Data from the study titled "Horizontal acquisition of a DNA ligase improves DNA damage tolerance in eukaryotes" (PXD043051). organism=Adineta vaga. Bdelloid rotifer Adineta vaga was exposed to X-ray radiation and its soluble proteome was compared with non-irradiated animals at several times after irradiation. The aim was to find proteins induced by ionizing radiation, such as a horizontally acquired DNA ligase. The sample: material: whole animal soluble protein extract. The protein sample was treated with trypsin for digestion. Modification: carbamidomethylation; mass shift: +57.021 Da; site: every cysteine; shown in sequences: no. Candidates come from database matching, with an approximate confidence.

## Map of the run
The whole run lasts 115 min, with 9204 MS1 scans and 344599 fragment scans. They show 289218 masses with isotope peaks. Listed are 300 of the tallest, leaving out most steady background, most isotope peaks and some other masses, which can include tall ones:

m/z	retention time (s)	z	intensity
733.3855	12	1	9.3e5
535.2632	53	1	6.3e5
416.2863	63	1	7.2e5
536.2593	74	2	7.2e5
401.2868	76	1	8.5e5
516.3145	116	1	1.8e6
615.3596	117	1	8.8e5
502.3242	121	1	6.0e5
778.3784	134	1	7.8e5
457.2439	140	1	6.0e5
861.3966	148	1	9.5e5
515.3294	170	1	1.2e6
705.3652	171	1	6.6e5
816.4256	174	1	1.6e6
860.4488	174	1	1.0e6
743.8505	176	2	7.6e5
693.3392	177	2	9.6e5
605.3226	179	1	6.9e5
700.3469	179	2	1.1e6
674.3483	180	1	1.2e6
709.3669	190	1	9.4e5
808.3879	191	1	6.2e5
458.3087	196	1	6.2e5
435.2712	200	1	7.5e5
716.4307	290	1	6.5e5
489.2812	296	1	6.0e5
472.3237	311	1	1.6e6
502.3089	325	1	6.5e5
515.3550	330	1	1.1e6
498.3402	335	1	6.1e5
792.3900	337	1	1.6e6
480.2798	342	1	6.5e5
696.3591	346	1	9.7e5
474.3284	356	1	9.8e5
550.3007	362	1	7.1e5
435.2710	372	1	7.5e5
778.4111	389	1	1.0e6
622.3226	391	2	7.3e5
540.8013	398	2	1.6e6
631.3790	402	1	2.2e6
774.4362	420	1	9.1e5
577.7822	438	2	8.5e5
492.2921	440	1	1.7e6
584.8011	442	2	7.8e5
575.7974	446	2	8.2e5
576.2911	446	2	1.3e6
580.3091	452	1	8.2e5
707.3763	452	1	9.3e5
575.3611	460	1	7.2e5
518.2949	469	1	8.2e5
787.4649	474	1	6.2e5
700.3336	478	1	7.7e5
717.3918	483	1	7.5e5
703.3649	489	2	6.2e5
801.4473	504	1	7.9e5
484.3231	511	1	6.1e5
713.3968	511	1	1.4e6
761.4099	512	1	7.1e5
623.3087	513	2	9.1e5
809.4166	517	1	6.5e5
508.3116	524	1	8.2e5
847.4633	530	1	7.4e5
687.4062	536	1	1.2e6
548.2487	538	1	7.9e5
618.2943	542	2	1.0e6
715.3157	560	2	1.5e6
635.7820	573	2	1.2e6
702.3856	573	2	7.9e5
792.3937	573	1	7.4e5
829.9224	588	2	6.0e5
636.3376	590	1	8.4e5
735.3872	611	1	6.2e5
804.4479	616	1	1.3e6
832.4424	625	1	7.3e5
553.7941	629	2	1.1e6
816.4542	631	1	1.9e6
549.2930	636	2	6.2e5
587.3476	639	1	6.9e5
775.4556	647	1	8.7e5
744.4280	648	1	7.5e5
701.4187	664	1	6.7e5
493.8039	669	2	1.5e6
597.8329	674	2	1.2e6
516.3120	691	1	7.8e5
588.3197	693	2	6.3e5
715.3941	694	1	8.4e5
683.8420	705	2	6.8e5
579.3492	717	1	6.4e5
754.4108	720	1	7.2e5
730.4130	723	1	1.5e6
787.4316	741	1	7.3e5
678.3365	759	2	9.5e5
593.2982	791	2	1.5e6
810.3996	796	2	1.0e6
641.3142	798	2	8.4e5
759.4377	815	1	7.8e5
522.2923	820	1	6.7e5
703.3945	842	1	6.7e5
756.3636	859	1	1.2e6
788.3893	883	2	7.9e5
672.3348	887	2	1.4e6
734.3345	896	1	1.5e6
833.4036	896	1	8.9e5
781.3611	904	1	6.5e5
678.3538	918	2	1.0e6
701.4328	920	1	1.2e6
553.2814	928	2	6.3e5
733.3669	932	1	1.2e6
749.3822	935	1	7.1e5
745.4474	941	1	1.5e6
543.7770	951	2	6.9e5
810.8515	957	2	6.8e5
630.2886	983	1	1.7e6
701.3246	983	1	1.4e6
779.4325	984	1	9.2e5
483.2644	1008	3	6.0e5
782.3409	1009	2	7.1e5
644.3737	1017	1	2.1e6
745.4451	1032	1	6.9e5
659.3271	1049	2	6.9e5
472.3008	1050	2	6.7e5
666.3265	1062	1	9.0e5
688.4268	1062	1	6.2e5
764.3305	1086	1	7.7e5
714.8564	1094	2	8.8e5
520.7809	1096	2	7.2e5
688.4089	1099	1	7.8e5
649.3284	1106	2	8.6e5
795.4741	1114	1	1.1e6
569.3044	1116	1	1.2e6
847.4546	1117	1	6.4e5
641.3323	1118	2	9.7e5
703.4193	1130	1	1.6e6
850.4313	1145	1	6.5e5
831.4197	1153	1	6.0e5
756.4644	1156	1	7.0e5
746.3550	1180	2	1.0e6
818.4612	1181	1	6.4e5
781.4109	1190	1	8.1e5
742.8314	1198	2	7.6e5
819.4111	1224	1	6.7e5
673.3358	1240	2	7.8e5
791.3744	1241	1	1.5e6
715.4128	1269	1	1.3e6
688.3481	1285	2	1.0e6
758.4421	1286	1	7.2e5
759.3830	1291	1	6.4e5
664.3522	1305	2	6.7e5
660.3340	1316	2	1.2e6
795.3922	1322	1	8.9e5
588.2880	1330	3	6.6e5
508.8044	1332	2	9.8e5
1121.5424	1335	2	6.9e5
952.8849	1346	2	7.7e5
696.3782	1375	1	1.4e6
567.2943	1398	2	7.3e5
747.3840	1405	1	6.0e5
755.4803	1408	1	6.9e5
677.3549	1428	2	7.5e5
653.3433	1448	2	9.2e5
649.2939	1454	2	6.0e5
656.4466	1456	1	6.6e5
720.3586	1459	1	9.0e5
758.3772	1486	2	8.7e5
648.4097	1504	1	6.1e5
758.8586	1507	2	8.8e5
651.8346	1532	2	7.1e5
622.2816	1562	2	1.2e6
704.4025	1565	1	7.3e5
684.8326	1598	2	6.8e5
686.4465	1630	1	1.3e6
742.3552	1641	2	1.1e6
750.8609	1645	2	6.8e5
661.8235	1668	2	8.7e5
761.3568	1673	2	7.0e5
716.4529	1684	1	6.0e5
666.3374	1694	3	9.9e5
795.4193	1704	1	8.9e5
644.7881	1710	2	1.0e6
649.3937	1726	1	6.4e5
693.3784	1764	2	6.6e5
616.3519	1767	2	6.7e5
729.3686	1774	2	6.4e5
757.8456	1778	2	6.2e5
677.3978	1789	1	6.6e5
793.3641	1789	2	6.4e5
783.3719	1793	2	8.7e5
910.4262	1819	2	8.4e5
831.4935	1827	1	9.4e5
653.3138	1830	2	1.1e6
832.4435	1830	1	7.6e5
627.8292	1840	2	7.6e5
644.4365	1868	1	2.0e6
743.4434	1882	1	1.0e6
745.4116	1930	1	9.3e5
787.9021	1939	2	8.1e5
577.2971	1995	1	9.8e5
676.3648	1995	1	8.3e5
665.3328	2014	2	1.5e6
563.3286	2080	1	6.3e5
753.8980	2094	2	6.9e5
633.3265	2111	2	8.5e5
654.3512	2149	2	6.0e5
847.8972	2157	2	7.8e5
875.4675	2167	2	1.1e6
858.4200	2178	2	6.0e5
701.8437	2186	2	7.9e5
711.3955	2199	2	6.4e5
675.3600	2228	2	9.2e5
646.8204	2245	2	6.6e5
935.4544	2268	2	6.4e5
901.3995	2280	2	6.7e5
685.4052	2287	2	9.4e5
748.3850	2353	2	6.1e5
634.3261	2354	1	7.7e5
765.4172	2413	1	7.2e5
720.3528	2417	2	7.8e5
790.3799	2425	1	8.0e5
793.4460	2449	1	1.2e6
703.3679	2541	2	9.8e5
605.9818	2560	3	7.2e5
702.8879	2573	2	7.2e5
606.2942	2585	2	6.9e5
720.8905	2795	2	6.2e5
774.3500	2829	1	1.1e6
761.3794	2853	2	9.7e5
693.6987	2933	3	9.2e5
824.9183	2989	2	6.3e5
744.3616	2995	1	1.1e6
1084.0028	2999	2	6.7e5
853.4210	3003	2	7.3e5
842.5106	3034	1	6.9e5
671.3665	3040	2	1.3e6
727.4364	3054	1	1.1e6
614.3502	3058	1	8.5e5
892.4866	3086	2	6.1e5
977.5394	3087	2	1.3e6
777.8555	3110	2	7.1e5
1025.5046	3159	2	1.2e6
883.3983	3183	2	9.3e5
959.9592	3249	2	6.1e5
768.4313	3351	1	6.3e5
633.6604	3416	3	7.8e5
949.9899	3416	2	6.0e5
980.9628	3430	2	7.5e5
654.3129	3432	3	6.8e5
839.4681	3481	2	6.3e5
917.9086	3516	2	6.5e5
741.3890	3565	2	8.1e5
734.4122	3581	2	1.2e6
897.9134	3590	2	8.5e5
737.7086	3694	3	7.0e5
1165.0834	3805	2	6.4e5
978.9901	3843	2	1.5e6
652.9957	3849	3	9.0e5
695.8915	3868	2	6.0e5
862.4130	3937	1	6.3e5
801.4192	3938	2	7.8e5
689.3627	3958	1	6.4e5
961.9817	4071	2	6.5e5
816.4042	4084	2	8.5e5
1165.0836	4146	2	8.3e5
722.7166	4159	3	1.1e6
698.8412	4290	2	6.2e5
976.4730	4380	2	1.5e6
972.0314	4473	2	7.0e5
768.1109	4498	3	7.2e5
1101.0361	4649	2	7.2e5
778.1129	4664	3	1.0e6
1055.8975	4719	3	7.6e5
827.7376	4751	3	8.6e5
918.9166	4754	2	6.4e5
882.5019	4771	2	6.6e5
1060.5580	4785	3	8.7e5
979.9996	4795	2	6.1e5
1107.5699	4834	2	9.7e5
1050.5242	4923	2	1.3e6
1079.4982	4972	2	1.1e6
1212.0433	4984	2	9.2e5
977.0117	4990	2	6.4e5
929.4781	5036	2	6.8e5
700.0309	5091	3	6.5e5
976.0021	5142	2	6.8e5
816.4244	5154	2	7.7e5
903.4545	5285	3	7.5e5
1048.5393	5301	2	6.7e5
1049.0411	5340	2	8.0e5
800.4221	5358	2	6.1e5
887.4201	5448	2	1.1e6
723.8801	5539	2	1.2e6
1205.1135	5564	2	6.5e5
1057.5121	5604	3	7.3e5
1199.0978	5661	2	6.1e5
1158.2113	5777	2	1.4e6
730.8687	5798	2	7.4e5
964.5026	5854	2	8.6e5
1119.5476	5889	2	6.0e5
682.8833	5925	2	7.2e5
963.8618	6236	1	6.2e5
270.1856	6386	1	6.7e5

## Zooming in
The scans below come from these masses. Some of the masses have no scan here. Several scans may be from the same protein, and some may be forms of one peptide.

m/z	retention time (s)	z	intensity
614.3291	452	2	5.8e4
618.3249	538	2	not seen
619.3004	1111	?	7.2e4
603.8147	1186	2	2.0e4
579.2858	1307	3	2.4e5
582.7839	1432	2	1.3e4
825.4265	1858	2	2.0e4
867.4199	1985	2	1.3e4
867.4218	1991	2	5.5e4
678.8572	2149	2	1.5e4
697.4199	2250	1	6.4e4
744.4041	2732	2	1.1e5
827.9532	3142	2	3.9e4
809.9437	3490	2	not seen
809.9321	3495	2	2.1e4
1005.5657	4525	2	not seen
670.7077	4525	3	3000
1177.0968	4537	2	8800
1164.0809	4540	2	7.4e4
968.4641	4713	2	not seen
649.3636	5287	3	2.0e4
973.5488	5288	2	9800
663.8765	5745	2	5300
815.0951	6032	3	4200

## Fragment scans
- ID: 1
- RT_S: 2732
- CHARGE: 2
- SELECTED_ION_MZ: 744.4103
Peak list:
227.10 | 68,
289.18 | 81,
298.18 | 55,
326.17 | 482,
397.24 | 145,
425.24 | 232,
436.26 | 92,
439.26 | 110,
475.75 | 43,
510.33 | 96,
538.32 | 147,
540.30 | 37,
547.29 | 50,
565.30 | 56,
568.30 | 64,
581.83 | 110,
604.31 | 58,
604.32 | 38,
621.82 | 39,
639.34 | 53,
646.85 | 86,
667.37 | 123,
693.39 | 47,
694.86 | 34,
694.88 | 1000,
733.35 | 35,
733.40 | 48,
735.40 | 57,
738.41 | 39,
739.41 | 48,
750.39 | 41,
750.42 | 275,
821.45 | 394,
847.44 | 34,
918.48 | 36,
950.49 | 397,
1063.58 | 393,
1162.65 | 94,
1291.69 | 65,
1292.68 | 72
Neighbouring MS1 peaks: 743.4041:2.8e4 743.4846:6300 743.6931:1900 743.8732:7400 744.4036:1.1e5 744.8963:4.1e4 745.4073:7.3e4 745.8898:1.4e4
Interpreted peaks: nothing assigned
Leading candidate: unassigned

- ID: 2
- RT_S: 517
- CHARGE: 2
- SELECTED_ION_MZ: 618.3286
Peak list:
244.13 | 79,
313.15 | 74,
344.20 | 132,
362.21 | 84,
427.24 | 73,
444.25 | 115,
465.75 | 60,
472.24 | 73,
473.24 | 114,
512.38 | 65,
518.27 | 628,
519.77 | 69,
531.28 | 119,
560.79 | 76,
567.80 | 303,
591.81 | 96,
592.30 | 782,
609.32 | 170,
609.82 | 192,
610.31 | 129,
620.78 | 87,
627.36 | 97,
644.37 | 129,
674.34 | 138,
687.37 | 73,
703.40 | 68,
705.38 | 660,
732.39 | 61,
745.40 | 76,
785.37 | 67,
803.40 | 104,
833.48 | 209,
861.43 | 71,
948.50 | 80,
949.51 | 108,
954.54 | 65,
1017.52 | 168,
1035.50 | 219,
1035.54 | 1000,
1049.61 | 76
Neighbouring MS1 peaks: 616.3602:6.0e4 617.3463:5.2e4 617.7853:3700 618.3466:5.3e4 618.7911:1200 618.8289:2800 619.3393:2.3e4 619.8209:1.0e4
Interpreted peaks: 244.13 DK internal; 344.20 y3-H2O; 362.21 y3; 444.25 SDKI internal; 465.75 y8-H2O++; 473.24 y4-H2O; 518.27 y9++; 531.28 b5; 567.80 y10++; 592.30 y5; 609.32 precursor-H2O++; 609.82 precursor-NH3++; 644.37 b6; 687.37 y6-H2O; 705.38 y6; 745.40 b7; 833.48 y7; 948.50 y8; 1017.52 y9-H2O; 1035.54 y9
Leading candidate: TVSDKITEQSK
Match confidence: very high, 99%
Alternative assignments: none
Source protein: Uncharacterized protein (EDS130_LOCUS11976, A0A814CPC2, Adineta ricciae)

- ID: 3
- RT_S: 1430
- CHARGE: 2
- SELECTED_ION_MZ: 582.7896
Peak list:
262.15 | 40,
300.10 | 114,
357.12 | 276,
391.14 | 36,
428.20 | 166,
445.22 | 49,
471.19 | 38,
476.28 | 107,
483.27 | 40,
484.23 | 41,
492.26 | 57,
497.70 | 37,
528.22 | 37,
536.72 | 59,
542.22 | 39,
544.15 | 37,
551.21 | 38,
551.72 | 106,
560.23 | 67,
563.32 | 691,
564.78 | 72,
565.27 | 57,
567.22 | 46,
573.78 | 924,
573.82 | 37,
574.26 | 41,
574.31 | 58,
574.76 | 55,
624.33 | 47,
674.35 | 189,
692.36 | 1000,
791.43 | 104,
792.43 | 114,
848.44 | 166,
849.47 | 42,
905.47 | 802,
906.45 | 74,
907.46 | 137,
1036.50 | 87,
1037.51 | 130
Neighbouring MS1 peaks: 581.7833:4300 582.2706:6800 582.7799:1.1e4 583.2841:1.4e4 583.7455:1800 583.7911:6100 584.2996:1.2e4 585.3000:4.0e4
Interpreted peaks: 262.15 y2; 300.10 b3-NH3; 357.12 b4-NH3; 476.28 y4; 563.32 y5; 573.78 precursor-H2O++; 674.35 y6-H2O; 692.36 y6; 791.43 y7; 848.44 y8; 905.47 y9; 1036.50 y10
Leading candidate: QMGGVESTLSR
Match confidence: very high, 99%
Alternative assignments: none
Source protein: Tetratricopeptide repeat protein 38 (EDS130_LOCUS14235, A0A814FNA1, Adineta ricciae)

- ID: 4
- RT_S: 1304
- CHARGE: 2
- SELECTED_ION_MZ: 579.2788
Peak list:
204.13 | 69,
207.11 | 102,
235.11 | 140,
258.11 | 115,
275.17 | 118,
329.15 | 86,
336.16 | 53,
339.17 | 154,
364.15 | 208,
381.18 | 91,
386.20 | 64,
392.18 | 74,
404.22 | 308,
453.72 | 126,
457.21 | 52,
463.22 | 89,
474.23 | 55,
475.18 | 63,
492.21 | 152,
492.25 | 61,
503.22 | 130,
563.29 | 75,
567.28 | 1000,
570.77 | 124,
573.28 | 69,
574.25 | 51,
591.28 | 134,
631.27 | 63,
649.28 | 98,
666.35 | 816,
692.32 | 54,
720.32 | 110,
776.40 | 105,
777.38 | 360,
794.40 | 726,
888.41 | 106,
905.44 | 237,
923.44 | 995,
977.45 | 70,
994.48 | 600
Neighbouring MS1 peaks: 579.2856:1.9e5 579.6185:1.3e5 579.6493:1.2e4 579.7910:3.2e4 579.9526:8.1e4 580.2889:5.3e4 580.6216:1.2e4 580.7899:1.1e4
Interpreted peaks: 204.13 y2; 207.11 a2; 235.11 b2; 258.11 EQ internal; 275.17 y3; 329.15 AEQ internal; 336.16 a3; 364.15 b3; 386.20 y4-H2O; 392.18 VYE internal; 404.22 y4; 453.72 y8-NH3++; 475.18 b4-NH3; 492.21 b4; 567.28 y5; 570.77 precursor-NH3++; 574.25 b5-NH3; 591.28 b5; 666.35 y6; 776.40 y7-H2O; 777.38 y7-NH3; 794.40 y7; 905.44 y8-H2O; 923.44 y8; 977.45 y9-NH3; 994.48 y9
Leading candidate: YAEQVYEAGK
Match confidence: very high, 99%
Alternative assignments: none
Source protein: Uncharacterized protein (EDS130_LOCUS14756, A0A815Q4G6, Adineta ricciae)

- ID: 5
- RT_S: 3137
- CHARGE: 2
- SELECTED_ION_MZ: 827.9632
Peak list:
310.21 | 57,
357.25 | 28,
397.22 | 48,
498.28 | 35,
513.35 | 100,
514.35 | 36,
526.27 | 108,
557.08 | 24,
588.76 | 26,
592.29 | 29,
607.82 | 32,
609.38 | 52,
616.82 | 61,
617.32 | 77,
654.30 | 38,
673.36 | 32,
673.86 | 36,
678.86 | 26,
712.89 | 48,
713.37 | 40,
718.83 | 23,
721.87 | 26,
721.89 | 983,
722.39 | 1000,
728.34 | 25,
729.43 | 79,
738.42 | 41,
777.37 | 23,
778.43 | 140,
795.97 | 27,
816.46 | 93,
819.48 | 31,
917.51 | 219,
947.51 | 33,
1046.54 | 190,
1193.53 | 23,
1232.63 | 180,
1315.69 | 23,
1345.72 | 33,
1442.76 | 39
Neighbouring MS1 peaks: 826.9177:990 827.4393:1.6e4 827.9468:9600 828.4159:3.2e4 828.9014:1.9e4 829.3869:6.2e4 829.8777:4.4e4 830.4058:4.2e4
Interpreted peaks: nothing assigned
Leading candidate: no confident match

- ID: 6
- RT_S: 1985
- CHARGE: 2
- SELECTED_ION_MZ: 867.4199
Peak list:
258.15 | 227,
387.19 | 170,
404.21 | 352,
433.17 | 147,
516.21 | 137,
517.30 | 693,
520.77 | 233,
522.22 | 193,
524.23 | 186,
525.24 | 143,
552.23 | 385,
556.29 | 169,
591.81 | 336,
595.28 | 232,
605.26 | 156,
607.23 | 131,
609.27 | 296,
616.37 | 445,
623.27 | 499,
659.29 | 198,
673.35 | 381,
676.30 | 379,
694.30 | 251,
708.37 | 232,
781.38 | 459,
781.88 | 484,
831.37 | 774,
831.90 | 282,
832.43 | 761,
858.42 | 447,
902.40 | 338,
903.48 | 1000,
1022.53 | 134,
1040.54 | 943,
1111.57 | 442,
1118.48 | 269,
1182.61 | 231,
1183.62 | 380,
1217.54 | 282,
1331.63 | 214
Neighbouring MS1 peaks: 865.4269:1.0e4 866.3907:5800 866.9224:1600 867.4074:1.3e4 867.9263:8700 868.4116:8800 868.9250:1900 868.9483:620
Interpreted peaks: 258.15 y2-H2O; 387.19 y3-NH3; 404.21 y3; 517.30 y4; 520.77 y9++; 524.23 a5; 552.23 b5; 556.29 y10++; 591.81 y11++; 605.26 b6-H2O; 609.27 b12++; 616.37 y5; 623.27 b6; 673.35 y12++; 676.30 b7-H2O; 694.30 b7; 781.38 y14++; 781.88 y14++ 13C; 831.37 b8; 831.90 y15++; 832.43 y7; 858.42 precursor-H2O++; 902.40 b9; 903.48 y8; 1022.53 y9-H2O; 1040.54 y9; 1111.57 y10; 1118.48 b11; 1182.61 y11; 1217.54 b12
Leading candidate: ATSEYAAHASEVLQEK
Match confidence: very high, 99%
Alternative assignments: none
Source protein: Uncharacterized protein (EDS130_LOCUS14756, A0A815Q4G6, Adineta ricciae)

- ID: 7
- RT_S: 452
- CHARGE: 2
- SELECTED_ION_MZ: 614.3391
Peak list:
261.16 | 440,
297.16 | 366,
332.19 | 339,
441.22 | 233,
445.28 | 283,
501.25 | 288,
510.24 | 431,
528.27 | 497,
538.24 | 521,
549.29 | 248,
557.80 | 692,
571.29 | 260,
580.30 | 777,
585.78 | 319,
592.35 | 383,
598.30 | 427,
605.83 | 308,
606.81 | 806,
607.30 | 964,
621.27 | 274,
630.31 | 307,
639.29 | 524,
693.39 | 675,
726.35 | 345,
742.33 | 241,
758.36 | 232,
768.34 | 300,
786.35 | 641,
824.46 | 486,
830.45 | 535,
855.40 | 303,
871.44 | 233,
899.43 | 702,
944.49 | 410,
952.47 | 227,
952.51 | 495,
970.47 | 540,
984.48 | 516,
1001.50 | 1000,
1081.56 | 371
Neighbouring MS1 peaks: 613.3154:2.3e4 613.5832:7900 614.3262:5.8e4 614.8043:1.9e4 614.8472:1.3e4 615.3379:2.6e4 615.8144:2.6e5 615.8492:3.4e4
Interpreted peaks: 501.25 y8++; 549.29 y9-NH3++; 557.80 y9++; 605.83 precursor-NH3++; 630.31 y5; 824.46 b7; 952.51 b8; 984.48 y8-NH3; 1001.50 y8; 1081.56 b9
Leading candidate: LLSQRPEQEK
Match confidence: high, 95%
Alternative assignments: none
Source protein: Uncharacterized protein (JYZ213_LOCUS17497, A0A818UNS8, Adineta steineri)

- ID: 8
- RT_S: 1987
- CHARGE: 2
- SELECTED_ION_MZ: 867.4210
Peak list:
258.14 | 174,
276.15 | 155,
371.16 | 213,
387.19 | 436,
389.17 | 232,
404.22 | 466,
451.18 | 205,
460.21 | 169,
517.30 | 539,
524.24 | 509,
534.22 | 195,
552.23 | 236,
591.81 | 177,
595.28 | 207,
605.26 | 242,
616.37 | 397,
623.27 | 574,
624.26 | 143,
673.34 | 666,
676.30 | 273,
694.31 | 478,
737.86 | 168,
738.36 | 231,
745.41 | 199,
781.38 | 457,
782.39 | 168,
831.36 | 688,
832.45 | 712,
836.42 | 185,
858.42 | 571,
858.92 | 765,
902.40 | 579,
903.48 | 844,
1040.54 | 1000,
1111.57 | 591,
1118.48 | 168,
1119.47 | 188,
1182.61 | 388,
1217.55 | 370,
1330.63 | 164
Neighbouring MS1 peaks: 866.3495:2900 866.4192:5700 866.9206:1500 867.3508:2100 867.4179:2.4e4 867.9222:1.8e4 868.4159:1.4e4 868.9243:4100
Same precursor as scan 6 and at about the same time. The peaks in common include that scan's y7, y8, y9, y10, y11, y11++, y12++ and y14++.
Interpreted peaks: 258.14 y2-H2O; 276.15 y2; 371.16 b4-H2O; 387.19 y3-NH3; 389.17 b4; 404.22 y3; 451.18 SEYA internal; 517.30 y4; 524.24 a5; 534.22 b5-H2O; 552.23 b5; 591.81 y11++; 595.28 a6; 605.26 b6-H2O; 616.37 y5; 623.27 b6; 673.34 y12++; 676.30 b7-H2O; 694.31 b7; 737.86 y13++; 738.36 y13++ 13C; 745.41 y6; 781.38 y14++; 831.36 b8; 832.45 y7; 858.42 precursor-H2O++; 858.92 precursor-NH3++; 902.40 b9; 903.48 y8; 1040.54 y9; 1111.57 y10; 1118.48 b11; 1182.61 y11; 1217.55 b12; 1330.63 b13
Leading candidate: ATSEYAAHASEVLQEK
Match confidence: very high, 99%
Alternative assignments: none
Source protein: Uncharacterized protein (EDS130_LOCUS14756, A0A815Q4G6, Adineta ricciae)

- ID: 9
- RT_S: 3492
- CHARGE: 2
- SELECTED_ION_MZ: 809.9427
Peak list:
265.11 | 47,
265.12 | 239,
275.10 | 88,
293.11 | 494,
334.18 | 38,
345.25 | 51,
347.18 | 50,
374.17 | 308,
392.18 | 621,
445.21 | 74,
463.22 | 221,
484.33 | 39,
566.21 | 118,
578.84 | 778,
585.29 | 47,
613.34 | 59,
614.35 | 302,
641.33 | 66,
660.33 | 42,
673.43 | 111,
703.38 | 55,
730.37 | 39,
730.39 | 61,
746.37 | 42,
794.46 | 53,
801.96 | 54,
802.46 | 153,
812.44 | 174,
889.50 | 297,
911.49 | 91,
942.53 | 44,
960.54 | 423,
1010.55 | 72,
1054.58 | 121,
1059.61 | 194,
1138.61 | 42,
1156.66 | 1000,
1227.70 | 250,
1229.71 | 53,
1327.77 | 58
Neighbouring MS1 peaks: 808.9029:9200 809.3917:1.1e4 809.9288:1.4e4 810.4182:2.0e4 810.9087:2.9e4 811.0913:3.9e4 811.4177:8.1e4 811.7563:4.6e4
Interpreted peaks: 265.12 a2; 275.10 b2-H2O; 293.11 b2; 334.18 YVA internal; 345.25 y3; 374.17 b3-H2O; 392.18 b3; 445.21 b4-H2O; 463.22 b4; 578.84 y11++; 585.29 PVASET internal; 614.35 y12++; 641.33 b6-H2O; 673.43 y6; 730.37 b7; 802.46 y7; 889.50 y8; 942.53 y9-H2O; 960.54 y9; 1059.61 y10; 1156.66 y11; 1227.70 y12
Leading candidate: EYVAPVASETLNVVK
Match confidence: very high, 99%
Alternative assignments: none
Source protein: Uncharacterized protein (EDS130_LOCUS14756, A0A815Q4G6, Adineta ricciae)

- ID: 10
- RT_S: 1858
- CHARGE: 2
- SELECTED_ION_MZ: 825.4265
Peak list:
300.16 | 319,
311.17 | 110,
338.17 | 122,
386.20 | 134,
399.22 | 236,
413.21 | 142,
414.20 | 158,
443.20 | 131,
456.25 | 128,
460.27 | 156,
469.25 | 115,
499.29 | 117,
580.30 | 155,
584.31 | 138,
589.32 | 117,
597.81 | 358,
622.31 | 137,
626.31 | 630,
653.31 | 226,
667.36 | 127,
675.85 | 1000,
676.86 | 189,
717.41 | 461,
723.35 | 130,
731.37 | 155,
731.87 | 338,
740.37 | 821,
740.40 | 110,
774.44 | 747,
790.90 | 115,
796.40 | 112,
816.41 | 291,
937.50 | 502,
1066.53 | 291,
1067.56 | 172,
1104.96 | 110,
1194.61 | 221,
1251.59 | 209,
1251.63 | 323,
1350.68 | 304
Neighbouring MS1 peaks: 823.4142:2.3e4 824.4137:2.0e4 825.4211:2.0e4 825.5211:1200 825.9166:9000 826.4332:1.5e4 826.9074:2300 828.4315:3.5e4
Interpreted peaks: 300.16 b3; 386.20 GKEA internal; 399.22 b4; 414.20 EVGQ internal; 456.25 b5; 460.27 y4; 469.25 y8++; 584.31 b6; 589.32 y5; 597.81 y10++; 622.31 b12-H2O++; 626.31 y11++; 675.85 y12++; 717.41 y6; 731.37 y13-H2O++; 731.87 y13-NH3++; 740.37 y13++; 774.44 y7; 816.41 precursor-H2O++; 937.50 y8; 1066.53 y9; 1194.61 y10; 1251.63 y11; 1350.68 y12
Leading candidate: AVEVGQEYGKEALEK
Match confidence: very high, 99%
Alternative assignments: none
Source protein: Uncharacterized protein (EDS130_LOCUS14756, A0A815Q4G6, Adineta ricciae)

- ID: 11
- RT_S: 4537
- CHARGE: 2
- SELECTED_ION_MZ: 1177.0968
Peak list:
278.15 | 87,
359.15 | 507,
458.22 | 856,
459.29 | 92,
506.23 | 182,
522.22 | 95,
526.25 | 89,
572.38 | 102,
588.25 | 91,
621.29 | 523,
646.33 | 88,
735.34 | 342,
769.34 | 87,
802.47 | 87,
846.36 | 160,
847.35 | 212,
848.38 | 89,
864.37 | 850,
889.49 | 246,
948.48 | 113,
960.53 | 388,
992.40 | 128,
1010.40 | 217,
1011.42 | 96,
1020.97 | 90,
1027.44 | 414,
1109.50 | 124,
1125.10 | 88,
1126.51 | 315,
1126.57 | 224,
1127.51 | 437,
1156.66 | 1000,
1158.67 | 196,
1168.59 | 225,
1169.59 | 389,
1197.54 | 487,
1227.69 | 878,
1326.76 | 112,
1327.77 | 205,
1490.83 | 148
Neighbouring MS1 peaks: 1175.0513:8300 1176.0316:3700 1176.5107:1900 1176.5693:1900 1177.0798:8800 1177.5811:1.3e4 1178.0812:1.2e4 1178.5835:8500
Compared with scan 9, the neutral mass is about 734.31 Da heavier. Shared peaks include scan 9's y7, y8, y9, y11 and y12. Shifted by that mass: scan 9's b2 to 1027.44 (b8 here), b3 to 1126.51 (b9 here), b4 to 1197.54 (b10 here).
Interpreted peaks: 359.15 b3; 458.22 b4; 459.29 y4; 572.38 y5; 621.29 b5; 735.34 b6; 802.47 y7; 846.36 b7-H2O; 847.35 b7-NH3; 864.37 b7; 889.49 y8; 948.48 y17++; 960.53 y9; 1010.40 b8-NH3; 1027.44 b8; 1126.51 b9; 1126.57 y20++; 1127.51 b9 13C; 1156.66 y11; 1168.59 precursor-NH3++; 1197.54 b10; 1227.69 y12; 1326.76 y13
Leading candidate: TQEVYNEYVAPVASETLNVVK
Match confidence: very high, 99%
Alternative assignments: none
Source protein: Uncharacterized protein (EDS130_LOCUS14756, A0A815Q4G6, Adineta ricciae)

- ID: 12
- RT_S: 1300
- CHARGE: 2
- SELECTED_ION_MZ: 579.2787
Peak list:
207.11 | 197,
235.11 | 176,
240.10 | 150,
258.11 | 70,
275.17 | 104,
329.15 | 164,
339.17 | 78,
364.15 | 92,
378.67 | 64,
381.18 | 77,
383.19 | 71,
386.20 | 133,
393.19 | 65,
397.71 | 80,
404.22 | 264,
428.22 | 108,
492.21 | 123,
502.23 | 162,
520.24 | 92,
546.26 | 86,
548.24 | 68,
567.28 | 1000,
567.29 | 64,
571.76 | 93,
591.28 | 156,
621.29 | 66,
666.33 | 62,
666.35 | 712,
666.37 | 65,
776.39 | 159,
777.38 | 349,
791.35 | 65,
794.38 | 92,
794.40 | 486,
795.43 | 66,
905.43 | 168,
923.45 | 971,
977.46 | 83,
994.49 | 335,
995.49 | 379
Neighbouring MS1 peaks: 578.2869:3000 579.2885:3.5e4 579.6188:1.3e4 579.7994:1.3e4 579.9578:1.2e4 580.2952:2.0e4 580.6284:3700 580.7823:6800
The same precursor as scan 4 and at about the same time. Shared peaks include scan 4's b5, y3, y4, y5, y6, y7, y8 and y9.
Interpreted peaks: 207.11 a2; 235.11 b2; 240.10 EQ-H2O internal; 258.11 EQ internal; 275.17 y3; 329.15 AEQ internal; 364.15 b3; 386.20 y4-H2O; 397.71 y7++; 404.22 y4; 428.22 AEQV internal; 492.21 b4; 520.24 EQVY internal; 567.28 y5; 591.28 b5; 666.35 y6; 776.39 y7-H2O; 777.38 y7-NH3; 794.40 y7; 905.43 y8-H2O; 923.45 y8; 977.46 y9-NH3; 994.49 y9; 995.49 y9 13C
Leading candidate: YAEQVYEAGK
Match confidence: very high, 99%
Alternative assignments: none
Source protein: Uncharacterized protein (EDS130_LOCUS14756, A0A815Q4G6, Adineta ricciae)

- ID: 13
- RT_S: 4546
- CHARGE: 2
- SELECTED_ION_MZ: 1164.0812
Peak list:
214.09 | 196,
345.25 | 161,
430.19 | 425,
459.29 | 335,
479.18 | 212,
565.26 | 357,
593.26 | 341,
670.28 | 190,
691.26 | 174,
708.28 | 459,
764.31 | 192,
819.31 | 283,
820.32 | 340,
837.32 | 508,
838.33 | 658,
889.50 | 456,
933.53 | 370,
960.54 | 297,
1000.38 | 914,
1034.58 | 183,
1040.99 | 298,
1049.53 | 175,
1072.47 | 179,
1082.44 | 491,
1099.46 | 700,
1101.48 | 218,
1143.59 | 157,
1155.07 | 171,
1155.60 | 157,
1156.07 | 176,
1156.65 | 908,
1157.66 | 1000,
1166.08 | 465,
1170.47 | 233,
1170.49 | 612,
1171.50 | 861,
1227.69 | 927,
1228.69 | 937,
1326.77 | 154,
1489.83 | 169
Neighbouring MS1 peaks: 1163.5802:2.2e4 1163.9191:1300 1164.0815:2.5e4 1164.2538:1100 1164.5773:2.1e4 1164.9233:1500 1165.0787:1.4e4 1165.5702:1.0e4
Interpreted peaks: 345.25 y3; 430.19 b4; 459.29 y4; 565.26 a5; 593.26 b5; 819.31 b7-NH3; 889.50 y8; 960.54 y9; 1049.53 y19++; 1155.07 precursor-H2O++
Leading candidate: TQEAYNEYVAPTASETLNVVK
Match confidence: high, 90%
Alternative assignments: none
Source protein: Uncharacterized protein (EDS130_LOCUS14756, A0A815Q4G6, Adineta ricciae)

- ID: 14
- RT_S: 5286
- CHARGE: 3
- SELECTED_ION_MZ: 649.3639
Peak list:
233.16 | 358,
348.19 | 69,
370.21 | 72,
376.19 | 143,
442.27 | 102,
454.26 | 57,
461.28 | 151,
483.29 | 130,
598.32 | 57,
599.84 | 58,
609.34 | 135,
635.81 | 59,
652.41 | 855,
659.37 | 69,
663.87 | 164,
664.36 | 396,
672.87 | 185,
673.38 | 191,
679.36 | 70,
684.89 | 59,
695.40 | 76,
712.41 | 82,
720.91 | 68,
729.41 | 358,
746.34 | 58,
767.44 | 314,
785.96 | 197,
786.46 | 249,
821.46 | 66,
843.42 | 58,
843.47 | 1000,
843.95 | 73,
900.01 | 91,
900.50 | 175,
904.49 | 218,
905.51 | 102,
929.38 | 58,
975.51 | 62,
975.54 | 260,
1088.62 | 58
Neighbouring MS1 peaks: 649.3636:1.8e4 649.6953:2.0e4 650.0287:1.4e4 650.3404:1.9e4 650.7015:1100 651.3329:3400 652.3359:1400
Interpreted peaks: 233.16 a2; 348.19 a3; 370.21 LQQ internal; 376.19 b3; 442.27 y4; 483.29 LLQQ internal; 599.84 y11-H2O++; 652.41 y6; 663.87 y12-H2O++; 664.36 y12-NH3++; 672.87 y12++; 673.38 y12++ 13C; 712.41 b6-H2O; 720.91 y13-NH3++; 729.41 y13++; 767.44 y7; 785.96 y14++; 786.46 y14++ 13C; 843.47 y15++; 900.01 y16++; 904.49 y8; 975.54 y9; 1088.62 y10
Leading candidate: FIDLLQQIAHDPIGPIR
Match confidence: very high, 99%
Alternative assignments: none
Source protein: Uncharacterized protein (JYZ213_LOCUS17497, A0A818UNS8, Adineta steineri)

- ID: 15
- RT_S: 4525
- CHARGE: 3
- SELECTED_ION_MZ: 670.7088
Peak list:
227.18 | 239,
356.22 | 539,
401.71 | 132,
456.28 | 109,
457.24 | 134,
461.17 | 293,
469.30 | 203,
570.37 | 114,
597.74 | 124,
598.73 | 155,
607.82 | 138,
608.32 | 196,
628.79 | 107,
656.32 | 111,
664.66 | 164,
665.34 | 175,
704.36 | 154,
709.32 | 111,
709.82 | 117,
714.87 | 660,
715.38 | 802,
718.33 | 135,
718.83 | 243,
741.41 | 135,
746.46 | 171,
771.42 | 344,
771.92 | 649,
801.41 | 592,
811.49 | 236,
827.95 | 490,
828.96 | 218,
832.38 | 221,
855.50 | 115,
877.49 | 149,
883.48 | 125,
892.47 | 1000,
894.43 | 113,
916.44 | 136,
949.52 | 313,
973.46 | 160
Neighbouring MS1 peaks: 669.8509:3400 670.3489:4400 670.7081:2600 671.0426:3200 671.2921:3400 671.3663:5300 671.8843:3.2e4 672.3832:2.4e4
Interpreted peaks: 227.18 b2; 356.22 b3; 469.30 b4; 607.82 y12++; 608.32 y12++ 13C; 656.32 y13-H2O++; 665.34 y13++; 704.36 y7; 714.87 y14++; 715.38 y14++ 13C; 771.42 y15++; 801.41 y8; 827.95 y16++; 883.48 y17-H2O++; 892.47 y17++; 916.44 y9; 973.46 y10
Leading candidate: LLELIVDKLGDPDSNVAAK
Match confidence: very high, 99%
Alternative assignments: none
Source protein: Uncharacterized protein (JYZ213_LOCUS17497, A0A818UNS8, Adineta steineri)

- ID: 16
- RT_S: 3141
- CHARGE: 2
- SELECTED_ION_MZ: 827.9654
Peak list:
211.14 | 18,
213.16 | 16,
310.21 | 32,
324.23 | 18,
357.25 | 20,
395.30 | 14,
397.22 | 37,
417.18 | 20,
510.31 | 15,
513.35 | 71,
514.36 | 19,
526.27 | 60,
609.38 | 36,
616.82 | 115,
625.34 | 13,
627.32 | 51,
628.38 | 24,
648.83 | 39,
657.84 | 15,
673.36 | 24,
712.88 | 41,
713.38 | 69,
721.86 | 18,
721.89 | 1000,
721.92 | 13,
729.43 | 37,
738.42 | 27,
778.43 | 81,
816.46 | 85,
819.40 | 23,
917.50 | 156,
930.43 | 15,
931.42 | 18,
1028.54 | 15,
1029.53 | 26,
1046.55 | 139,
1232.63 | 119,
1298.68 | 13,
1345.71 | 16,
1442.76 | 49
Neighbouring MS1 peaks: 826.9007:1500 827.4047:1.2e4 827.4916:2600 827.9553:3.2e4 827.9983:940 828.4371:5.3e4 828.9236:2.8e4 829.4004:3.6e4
Interpreted peaks: nothing assigned
Leading candidate: unidentified

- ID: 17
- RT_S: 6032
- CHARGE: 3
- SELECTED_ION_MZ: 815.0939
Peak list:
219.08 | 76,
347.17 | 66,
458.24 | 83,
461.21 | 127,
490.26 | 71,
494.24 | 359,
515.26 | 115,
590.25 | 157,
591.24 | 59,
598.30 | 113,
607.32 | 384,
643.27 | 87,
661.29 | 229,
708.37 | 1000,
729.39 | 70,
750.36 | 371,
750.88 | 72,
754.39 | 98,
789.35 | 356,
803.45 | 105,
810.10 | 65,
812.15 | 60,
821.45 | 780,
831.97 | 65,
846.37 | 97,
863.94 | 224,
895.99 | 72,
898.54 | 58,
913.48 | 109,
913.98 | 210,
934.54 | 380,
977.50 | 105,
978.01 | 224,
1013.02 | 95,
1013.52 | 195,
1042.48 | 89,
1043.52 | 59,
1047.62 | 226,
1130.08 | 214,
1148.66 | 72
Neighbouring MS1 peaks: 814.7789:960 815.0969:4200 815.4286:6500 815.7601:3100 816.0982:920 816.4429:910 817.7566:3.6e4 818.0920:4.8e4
Interpreted peaks: 490.26 b5; 863.94 y14++; 913.48 y15++; 913.98 y15++ 13C; 977.50 y16++; 978.01 y16++ 13C; 1013.02 y17++; 1013.52 y17++ 13C; 1043.52 y8; 1130.08 y19++
Leading candidate: AISFAQVDLDNIIEHLNDLFR
Match confidence: high, 90%
Alternative assignments: none
Source protein: Uncharacterized protein (JYZ213_LOCUS17497, A0A818UNS8, Adineta steineri)

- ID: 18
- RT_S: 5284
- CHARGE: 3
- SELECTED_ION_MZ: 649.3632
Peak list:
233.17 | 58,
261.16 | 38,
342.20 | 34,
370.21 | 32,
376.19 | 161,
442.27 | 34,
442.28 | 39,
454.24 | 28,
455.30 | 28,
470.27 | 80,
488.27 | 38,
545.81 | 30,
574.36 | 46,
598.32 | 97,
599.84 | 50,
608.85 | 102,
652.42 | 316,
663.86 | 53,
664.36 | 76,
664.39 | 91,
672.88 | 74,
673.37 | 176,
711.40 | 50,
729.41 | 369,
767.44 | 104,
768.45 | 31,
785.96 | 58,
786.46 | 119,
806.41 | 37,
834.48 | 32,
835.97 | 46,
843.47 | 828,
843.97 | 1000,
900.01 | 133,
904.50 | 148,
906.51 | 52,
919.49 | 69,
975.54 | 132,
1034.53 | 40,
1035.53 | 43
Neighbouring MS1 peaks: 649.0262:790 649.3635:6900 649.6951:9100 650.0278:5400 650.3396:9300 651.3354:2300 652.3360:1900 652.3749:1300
Same precursor as scan 14 and at about the same time. Recurring here: scan 14's y7, y8, y9, y12++, y13++, y14++, y15++ and y16++.
Interpreted peaks: 233.17 a2; 261.16 b2; 342.20 IDL internal; 370.21 LQQ internal; 376.19 b3; 442.28 y4; 488.27 y9++; 599.84 y11-H2O++; 608.85 y11++; 652.42 y6; 663.86 y12-H2O++; 664.36 y12-NH3++; 672.88 y12++; 729.41 y13++; 767.44 y7; 785.96 y14++; 843.47 y15++; 843.97 y15++ 13C; 900.01 y16++; 904.50 y8; 975.54 y9
Leading candidate: FIDLLQQIAHDPIGPIR
Match confidence: very high, 99%
Alternative assignments: none
Source protein: Uncharacterized protein (JYZ213_LOCUS17497, A0A818UNS8, Adineta steineri)

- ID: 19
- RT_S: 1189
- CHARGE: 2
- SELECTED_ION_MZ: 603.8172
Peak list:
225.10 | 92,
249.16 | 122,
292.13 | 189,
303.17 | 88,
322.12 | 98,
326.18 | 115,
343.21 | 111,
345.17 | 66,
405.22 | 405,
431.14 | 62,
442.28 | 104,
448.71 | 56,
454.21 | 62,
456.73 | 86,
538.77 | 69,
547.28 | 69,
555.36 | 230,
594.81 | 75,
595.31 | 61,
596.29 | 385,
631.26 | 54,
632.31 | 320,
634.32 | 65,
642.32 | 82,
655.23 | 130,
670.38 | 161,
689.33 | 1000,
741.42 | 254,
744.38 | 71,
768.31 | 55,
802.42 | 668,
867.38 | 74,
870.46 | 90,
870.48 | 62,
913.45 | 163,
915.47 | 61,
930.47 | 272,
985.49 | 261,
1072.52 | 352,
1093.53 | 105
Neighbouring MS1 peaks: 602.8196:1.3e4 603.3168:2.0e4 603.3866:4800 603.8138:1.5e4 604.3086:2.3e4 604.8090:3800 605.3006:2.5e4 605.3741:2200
Interpreted peaks: 249.16 a2; 292.13 YQ internal; 303.17 y2; 345.17 y7++; 405.22 b3; 456.73 y9-H2O++; 538.77 y10-NH3++; 547.28 y10++; 594.81 precursor-H2O++; 595.31 precursor-NH3++; 632.31 y6; 689.33 y7; 802.42 y8; 913.45 y9-NH3; 930.47 y9; 1093.53 y10
Leading candidate: IYQIGGSNAQR
Match confidence: very high, 99%
Alternative assignments: none
Source protein: Tetratricopeptide repeat protein 38 (EDS130_LOCUS14235, A0A814FNA1, Adineta ricciae)

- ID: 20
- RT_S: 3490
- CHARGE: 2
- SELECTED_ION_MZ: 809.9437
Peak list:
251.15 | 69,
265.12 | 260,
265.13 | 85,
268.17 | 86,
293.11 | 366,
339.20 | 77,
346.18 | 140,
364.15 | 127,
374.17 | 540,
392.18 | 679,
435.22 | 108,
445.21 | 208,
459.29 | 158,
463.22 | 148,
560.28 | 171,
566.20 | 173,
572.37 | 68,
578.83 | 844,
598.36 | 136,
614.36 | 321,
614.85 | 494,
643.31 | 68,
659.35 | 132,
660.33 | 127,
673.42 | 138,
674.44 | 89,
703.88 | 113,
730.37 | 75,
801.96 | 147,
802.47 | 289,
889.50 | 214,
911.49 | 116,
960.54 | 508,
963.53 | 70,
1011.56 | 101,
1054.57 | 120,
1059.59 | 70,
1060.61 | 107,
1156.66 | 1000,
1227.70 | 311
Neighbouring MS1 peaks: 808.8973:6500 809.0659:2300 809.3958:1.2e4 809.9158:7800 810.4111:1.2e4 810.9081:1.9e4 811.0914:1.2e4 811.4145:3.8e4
The same precursor as scan 9 and at about the same time. Shared peaks include that scan's y7, y8, y9, y10, y11, y11++, y12 and y12++.
Interpreted peaks: 265.12 a2; 268.17 VAP internal; 293.11 b2; 339.20 APVA internal; 374.17 b3-H2O; 392.18 b3; 435.22 a4; 445.21 b4-H2O; 459.29 y4; 463.22 b4; 560.28 b5; 572.37 y5; 578.83 y11++; 614.36 y12++; 659.35 b6; 673.42 y6; 730.37 b7; 802.47 y7; 889.50 y8; 960.54 y9; 1059.59 y10; 1156.66 y11; 1227.70 y12
Leading candidate: EYVAPVASETLNVVK
Match confidence: very high, 99%
Alternative assignments: none
Source protein: Uncharacterized protein (EDS130_LOCUS14756, A0A815Q4G6, Adineta ricciae)

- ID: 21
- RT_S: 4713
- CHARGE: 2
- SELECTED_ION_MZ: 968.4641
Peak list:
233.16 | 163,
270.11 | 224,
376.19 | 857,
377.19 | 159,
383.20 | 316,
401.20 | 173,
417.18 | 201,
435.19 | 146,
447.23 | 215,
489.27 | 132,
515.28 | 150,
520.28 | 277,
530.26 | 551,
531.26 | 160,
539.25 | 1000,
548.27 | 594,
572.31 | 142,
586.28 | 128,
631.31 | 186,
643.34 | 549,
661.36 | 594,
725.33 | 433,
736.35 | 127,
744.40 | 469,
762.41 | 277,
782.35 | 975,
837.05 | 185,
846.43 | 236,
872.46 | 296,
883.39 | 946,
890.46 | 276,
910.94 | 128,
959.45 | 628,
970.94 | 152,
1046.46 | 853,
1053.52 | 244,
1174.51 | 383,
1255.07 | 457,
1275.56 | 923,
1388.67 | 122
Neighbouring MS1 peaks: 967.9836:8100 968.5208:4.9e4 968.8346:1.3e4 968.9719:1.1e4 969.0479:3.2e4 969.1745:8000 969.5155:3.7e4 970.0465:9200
Interpreted peaks: 233.16 a2; 376.19 b3; 401.20 DATL internal; 435.19 FDAT internal; 447.23 b4; 520.28 a5; 530.26 b5-H2O; 539.25 y4; 548.27 b5; 643.34 b6-H2O; 661.36 b6; 725.33 y5; 736.35 y12-H2O++; 744.40 b7-H2O; 762.41 b7; 782.35 y6; 872.46 b8-H2O; 883.39 y7; 890.46 b8; 959.45 precursor-H2O++; 1046.46 y8; 1053.52 b9; 1174.51 y9; 1275.56 y10; 1388.67 y11
Leading candidate: LFDATLTQYTGWYNDK
Match confidence: very high, 99%
Alternative assignments: none
Source protein: Tetratricopeptide repeat protein 38 (EDS130_LOCUS14235, A0A814FNA1, Adineta ricciae)

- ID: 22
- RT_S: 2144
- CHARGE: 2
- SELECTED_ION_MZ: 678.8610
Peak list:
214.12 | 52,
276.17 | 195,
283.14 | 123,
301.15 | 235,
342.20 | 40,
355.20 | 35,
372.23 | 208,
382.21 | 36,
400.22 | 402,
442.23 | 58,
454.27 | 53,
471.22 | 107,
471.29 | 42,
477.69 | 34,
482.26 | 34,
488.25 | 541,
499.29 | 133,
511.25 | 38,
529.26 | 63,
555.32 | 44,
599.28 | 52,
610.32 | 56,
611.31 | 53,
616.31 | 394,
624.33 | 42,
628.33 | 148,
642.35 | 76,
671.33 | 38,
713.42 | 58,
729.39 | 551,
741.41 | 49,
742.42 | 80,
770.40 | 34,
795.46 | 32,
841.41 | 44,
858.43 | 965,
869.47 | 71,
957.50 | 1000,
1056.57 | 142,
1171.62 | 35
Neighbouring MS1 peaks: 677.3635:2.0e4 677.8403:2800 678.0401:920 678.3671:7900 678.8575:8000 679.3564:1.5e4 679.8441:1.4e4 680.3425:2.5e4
Interpreted peaks: 214.12 NV internal; 276.17 y2; 283.14 b3-H2O; 301.15 b3; 342.20 VEL internal; 372.23 a4; 382.21 b4-H2O; 400.22 b4; 442.23 NVVE internal; 471.22 y4-NH3; 471.29 a5; 482.26 b5-NH3; 488.25 y4; 499.29 b5; 599.28 y5-NH3; 610.32 b6-H2O; 611.31 b6-NH3; 616.31 y5; 628.33 b6; 713.42 a7; 729.39 y6; 741.41 b7; 841.41 y7-NH3; 858.43 y7; 869.47 b8; 957.50 y8; 1056.57 y9
Leading candidate: VSNVVELQPDTR
Match confidence: very high, 99%
Alternative assignments: none
Source protein: Bifunctional lysine-specific demethylase and histidyl-hydroxylase (EDS130_LOCUS12226, A0A814D4Y0, Adineta ricciae)

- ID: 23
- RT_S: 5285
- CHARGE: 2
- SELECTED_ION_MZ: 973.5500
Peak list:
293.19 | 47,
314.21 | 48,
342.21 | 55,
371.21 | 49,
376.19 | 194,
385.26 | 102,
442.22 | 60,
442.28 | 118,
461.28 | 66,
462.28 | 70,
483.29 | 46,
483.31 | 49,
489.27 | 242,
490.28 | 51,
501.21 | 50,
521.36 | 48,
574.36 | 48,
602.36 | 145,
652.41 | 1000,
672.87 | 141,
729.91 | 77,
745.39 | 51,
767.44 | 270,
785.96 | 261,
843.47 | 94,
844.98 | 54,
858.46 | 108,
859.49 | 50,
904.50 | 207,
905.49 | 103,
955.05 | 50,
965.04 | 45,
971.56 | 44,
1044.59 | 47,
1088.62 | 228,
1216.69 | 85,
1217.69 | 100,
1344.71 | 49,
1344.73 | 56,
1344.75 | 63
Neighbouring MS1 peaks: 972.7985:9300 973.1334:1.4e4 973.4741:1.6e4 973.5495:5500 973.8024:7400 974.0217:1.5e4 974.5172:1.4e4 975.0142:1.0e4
The same neutral mass as scan 14, in a different charge state and at about the same time. Shared peaks include that scan's y4, y6, y7, y8, y10, y12++, y14++ and y15++.
Interpreted peaks: 376.19 b3; 385.26 y3; 442.28 y4; 461.28 a4; 483.29 LLQQ internal; 489.27 b4; 574.36 a5; 602.36 b5; 652.41 y6; 672.87 y12++; 767.44 y7; 785.96 y14++; 843.47 y15++; 858.46 b7; 904.50 y8; 965.04 precursor-NH3++; 971.56 b8; 1088.62 y10; 1216.69 y11; 1217.69 y11 13C; 1344.73 y12
Leading candidate: FIDLLQQIAHDPIGPIR
Match confidence: very high, 99%
Alternative assignments: none
Source protein: Uncharacterized protein (JYZ213_LOCUS17497, A0A818UNS8, Adineta steineri)

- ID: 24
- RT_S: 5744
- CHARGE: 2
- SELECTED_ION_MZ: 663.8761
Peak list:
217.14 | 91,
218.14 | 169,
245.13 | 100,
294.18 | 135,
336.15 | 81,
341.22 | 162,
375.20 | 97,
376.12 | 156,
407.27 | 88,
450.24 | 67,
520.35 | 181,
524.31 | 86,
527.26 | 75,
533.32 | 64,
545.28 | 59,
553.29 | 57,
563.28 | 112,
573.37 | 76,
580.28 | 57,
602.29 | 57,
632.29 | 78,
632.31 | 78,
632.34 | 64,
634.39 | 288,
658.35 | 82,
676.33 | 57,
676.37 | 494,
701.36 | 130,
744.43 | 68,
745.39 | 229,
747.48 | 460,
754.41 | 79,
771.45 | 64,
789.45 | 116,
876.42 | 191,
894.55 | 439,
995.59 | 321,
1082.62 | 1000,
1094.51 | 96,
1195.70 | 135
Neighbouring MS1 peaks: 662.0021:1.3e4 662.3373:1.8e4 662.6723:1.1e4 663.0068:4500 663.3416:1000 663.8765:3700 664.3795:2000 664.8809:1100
Interpreted peaks: 217.14 a2; 245.13 b2; 294.18 y2; 336.15 STF internal; 341.22 LNL internal; 375.20 FLN internal; 407.27 y3; 520.35 y4; 580.28 b5; 634.39 y5; 747.48 y6; 894.55 y7; 995.59 y8; 1082.62 y9; 1195.70 y10
Leading candidate: MLSTFLNLIFK
Match confidence: very high, 99%
Alternative assignments: none
Source protein: Uncharacterized protein (JYZ213_LOCUS17497, A0A818UNS8, Adineta steineri)

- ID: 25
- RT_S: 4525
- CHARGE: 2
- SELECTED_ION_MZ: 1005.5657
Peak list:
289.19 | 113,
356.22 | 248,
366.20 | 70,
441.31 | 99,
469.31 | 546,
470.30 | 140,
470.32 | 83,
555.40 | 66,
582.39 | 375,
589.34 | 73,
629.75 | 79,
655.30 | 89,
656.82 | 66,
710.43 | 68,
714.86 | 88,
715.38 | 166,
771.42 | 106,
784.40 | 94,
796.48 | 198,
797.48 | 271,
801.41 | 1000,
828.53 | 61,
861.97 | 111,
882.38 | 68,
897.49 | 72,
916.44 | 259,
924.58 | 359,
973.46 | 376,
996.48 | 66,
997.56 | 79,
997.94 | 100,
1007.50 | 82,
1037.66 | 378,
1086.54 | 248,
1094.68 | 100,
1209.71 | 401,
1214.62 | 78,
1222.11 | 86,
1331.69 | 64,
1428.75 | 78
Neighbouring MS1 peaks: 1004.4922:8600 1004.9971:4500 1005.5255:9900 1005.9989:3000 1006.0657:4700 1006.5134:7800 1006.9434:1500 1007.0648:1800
The same neutral mass as scan 15, at another charge and at about the same time. Recurring here: that scan's b3, b4, y8, y9, y10, y14++ and y15++.
Interpreted peaks: 289.19 y3; 356.22 b3; 469.31 b4; 582.39 b5; 589.34 y6; 656.82 y13-NH3++; 714.86 y14++; 771.42 y15++; 784.40 y8-NH3; 796.48 b7; 801.41 y8; 916.44 y9; 924.58 b8; 973.46 y10; 1037.66 b9; 1086.54 y11; 1094.68 b10; 1209.71 b11; 1214.62 y12; 1428.75 y14
Leading candidate: LLELIVDKLGDPDSNVAAK
Match confidence: very high, 99%
Alternative assignments: none
Source protein: Uncharacterized protein (JYZ213_LOCUS17497, A0A818UNS8, Adineta steineri)

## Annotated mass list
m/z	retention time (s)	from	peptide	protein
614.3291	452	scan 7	LLSQRPEQEK	Uncharacterized protein (A0A818UNS8)
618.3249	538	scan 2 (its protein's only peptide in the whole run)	TVSDKITEQSK	Uncharacterized protein (A0A814CPC2) (rests on one peptide)
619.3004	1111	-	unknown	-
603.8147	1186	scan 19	IYQIGGSNAQR	Tetratricopeptide repeat protein 38 (A0A814FNA1)
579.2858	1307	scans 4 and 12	YAEQVYEAGK	Uncharacterized protein (A0A815Q4G6)
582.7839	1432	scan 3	QMGGVESTLSR	Tetratricopeptide repeat protein 38 (A0A814FNA1)
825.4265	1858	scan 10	AVEVGQEYGKEALEK	Uncharacterized protein (A0A815Q4G6)
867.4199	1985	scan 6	ATSEYAAHASEVLQEK	Uncharacterized protein (A0A815Q4G6)
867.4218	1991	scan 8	ATSEYAAHASEVLQEK	Uncharacterized protein (A0A815Q4G6)
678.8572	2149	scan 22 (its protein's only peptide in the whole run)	VSNVVELQPDTR	Bifunctional lysine-specific demethylase and histidyl-hydroxylase (A0A814D4Y0) (rests on one peptide)
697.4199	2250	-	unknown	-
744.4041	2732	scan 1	unknown	-
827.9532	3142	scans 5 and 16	unknown	-
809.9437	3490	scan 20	EYVAPVASETLNVVK	Uncharacterized protein (A0A815Q4G6)
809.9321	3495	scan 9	EYVAPVASETLNVVK	Uncharacterized protein (A0A815Q4G6)
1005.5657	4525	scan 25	LLELIVDKLGDPDSNVAAK	Uncharacterized protein (A0A818UNS8)
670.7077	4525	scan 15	LLELIVDKLGDPDSNVAAK	Uncharacterized protein (A0A818UNS8)
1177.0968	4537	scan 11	TQEVYNEYVAPVASETLNVVK	Uncharacterized protein (A0A815Q4G6)
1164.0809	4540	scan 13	TQEAYNEYVAPTASETLNVVK	Uncharacterized protein (A0A815Q4G6)
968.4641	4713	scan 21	LFDATLTQYTGWYNDK	Tetratricopeptide repeat protein 38 (A0A814FNA1)
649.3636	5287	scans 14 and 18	FIDLLQQIAHDPIGPIR	Uncharacterized protein (A0A818UNS8)
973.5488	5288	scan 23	FIDLLQQIAHDPIGPIR	Uncharacterized protein (A0A818UNS8)
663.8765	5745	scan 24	MLSTFLNLIFK	Uncharacterized protein (A0A818UNS8)
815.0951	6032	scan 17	AISFAQVDLDNIIEHLNDLFR	Uncharacterized protein (A0A818UNS8)

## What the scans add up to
- Scans 3, 19 and 21: 3 peptides of Tetratricopeptide repeat protein 38 (EDS130_LOCUS14235, A0A814FNA1, Adineta ricciae). These scans cover residues 30-56 and 402-412 of its 464 residues.
- Scans 4, 6, 8, 9, 10, 11, 12, 13 and 20: 6 peptides of Uncharacterized protein (EDS130_LOCUS14756, A0A815Q4G6, Adineta ricciae). These scans cover residues 108-128, 160-180, 355-370, 385-399 and 403-412 of its 428 residues.
- Scans 7, 14, 15, 17, 18, 23, 24 and 25: 5 peptides of Uncharacterized protein (JYZ213_LOCUS17497, A0A818UNS8, Adineta steineri). These scans cover residues 176-192, 202-211, 213-231, 323-343 and 392-402 of its 837 residues.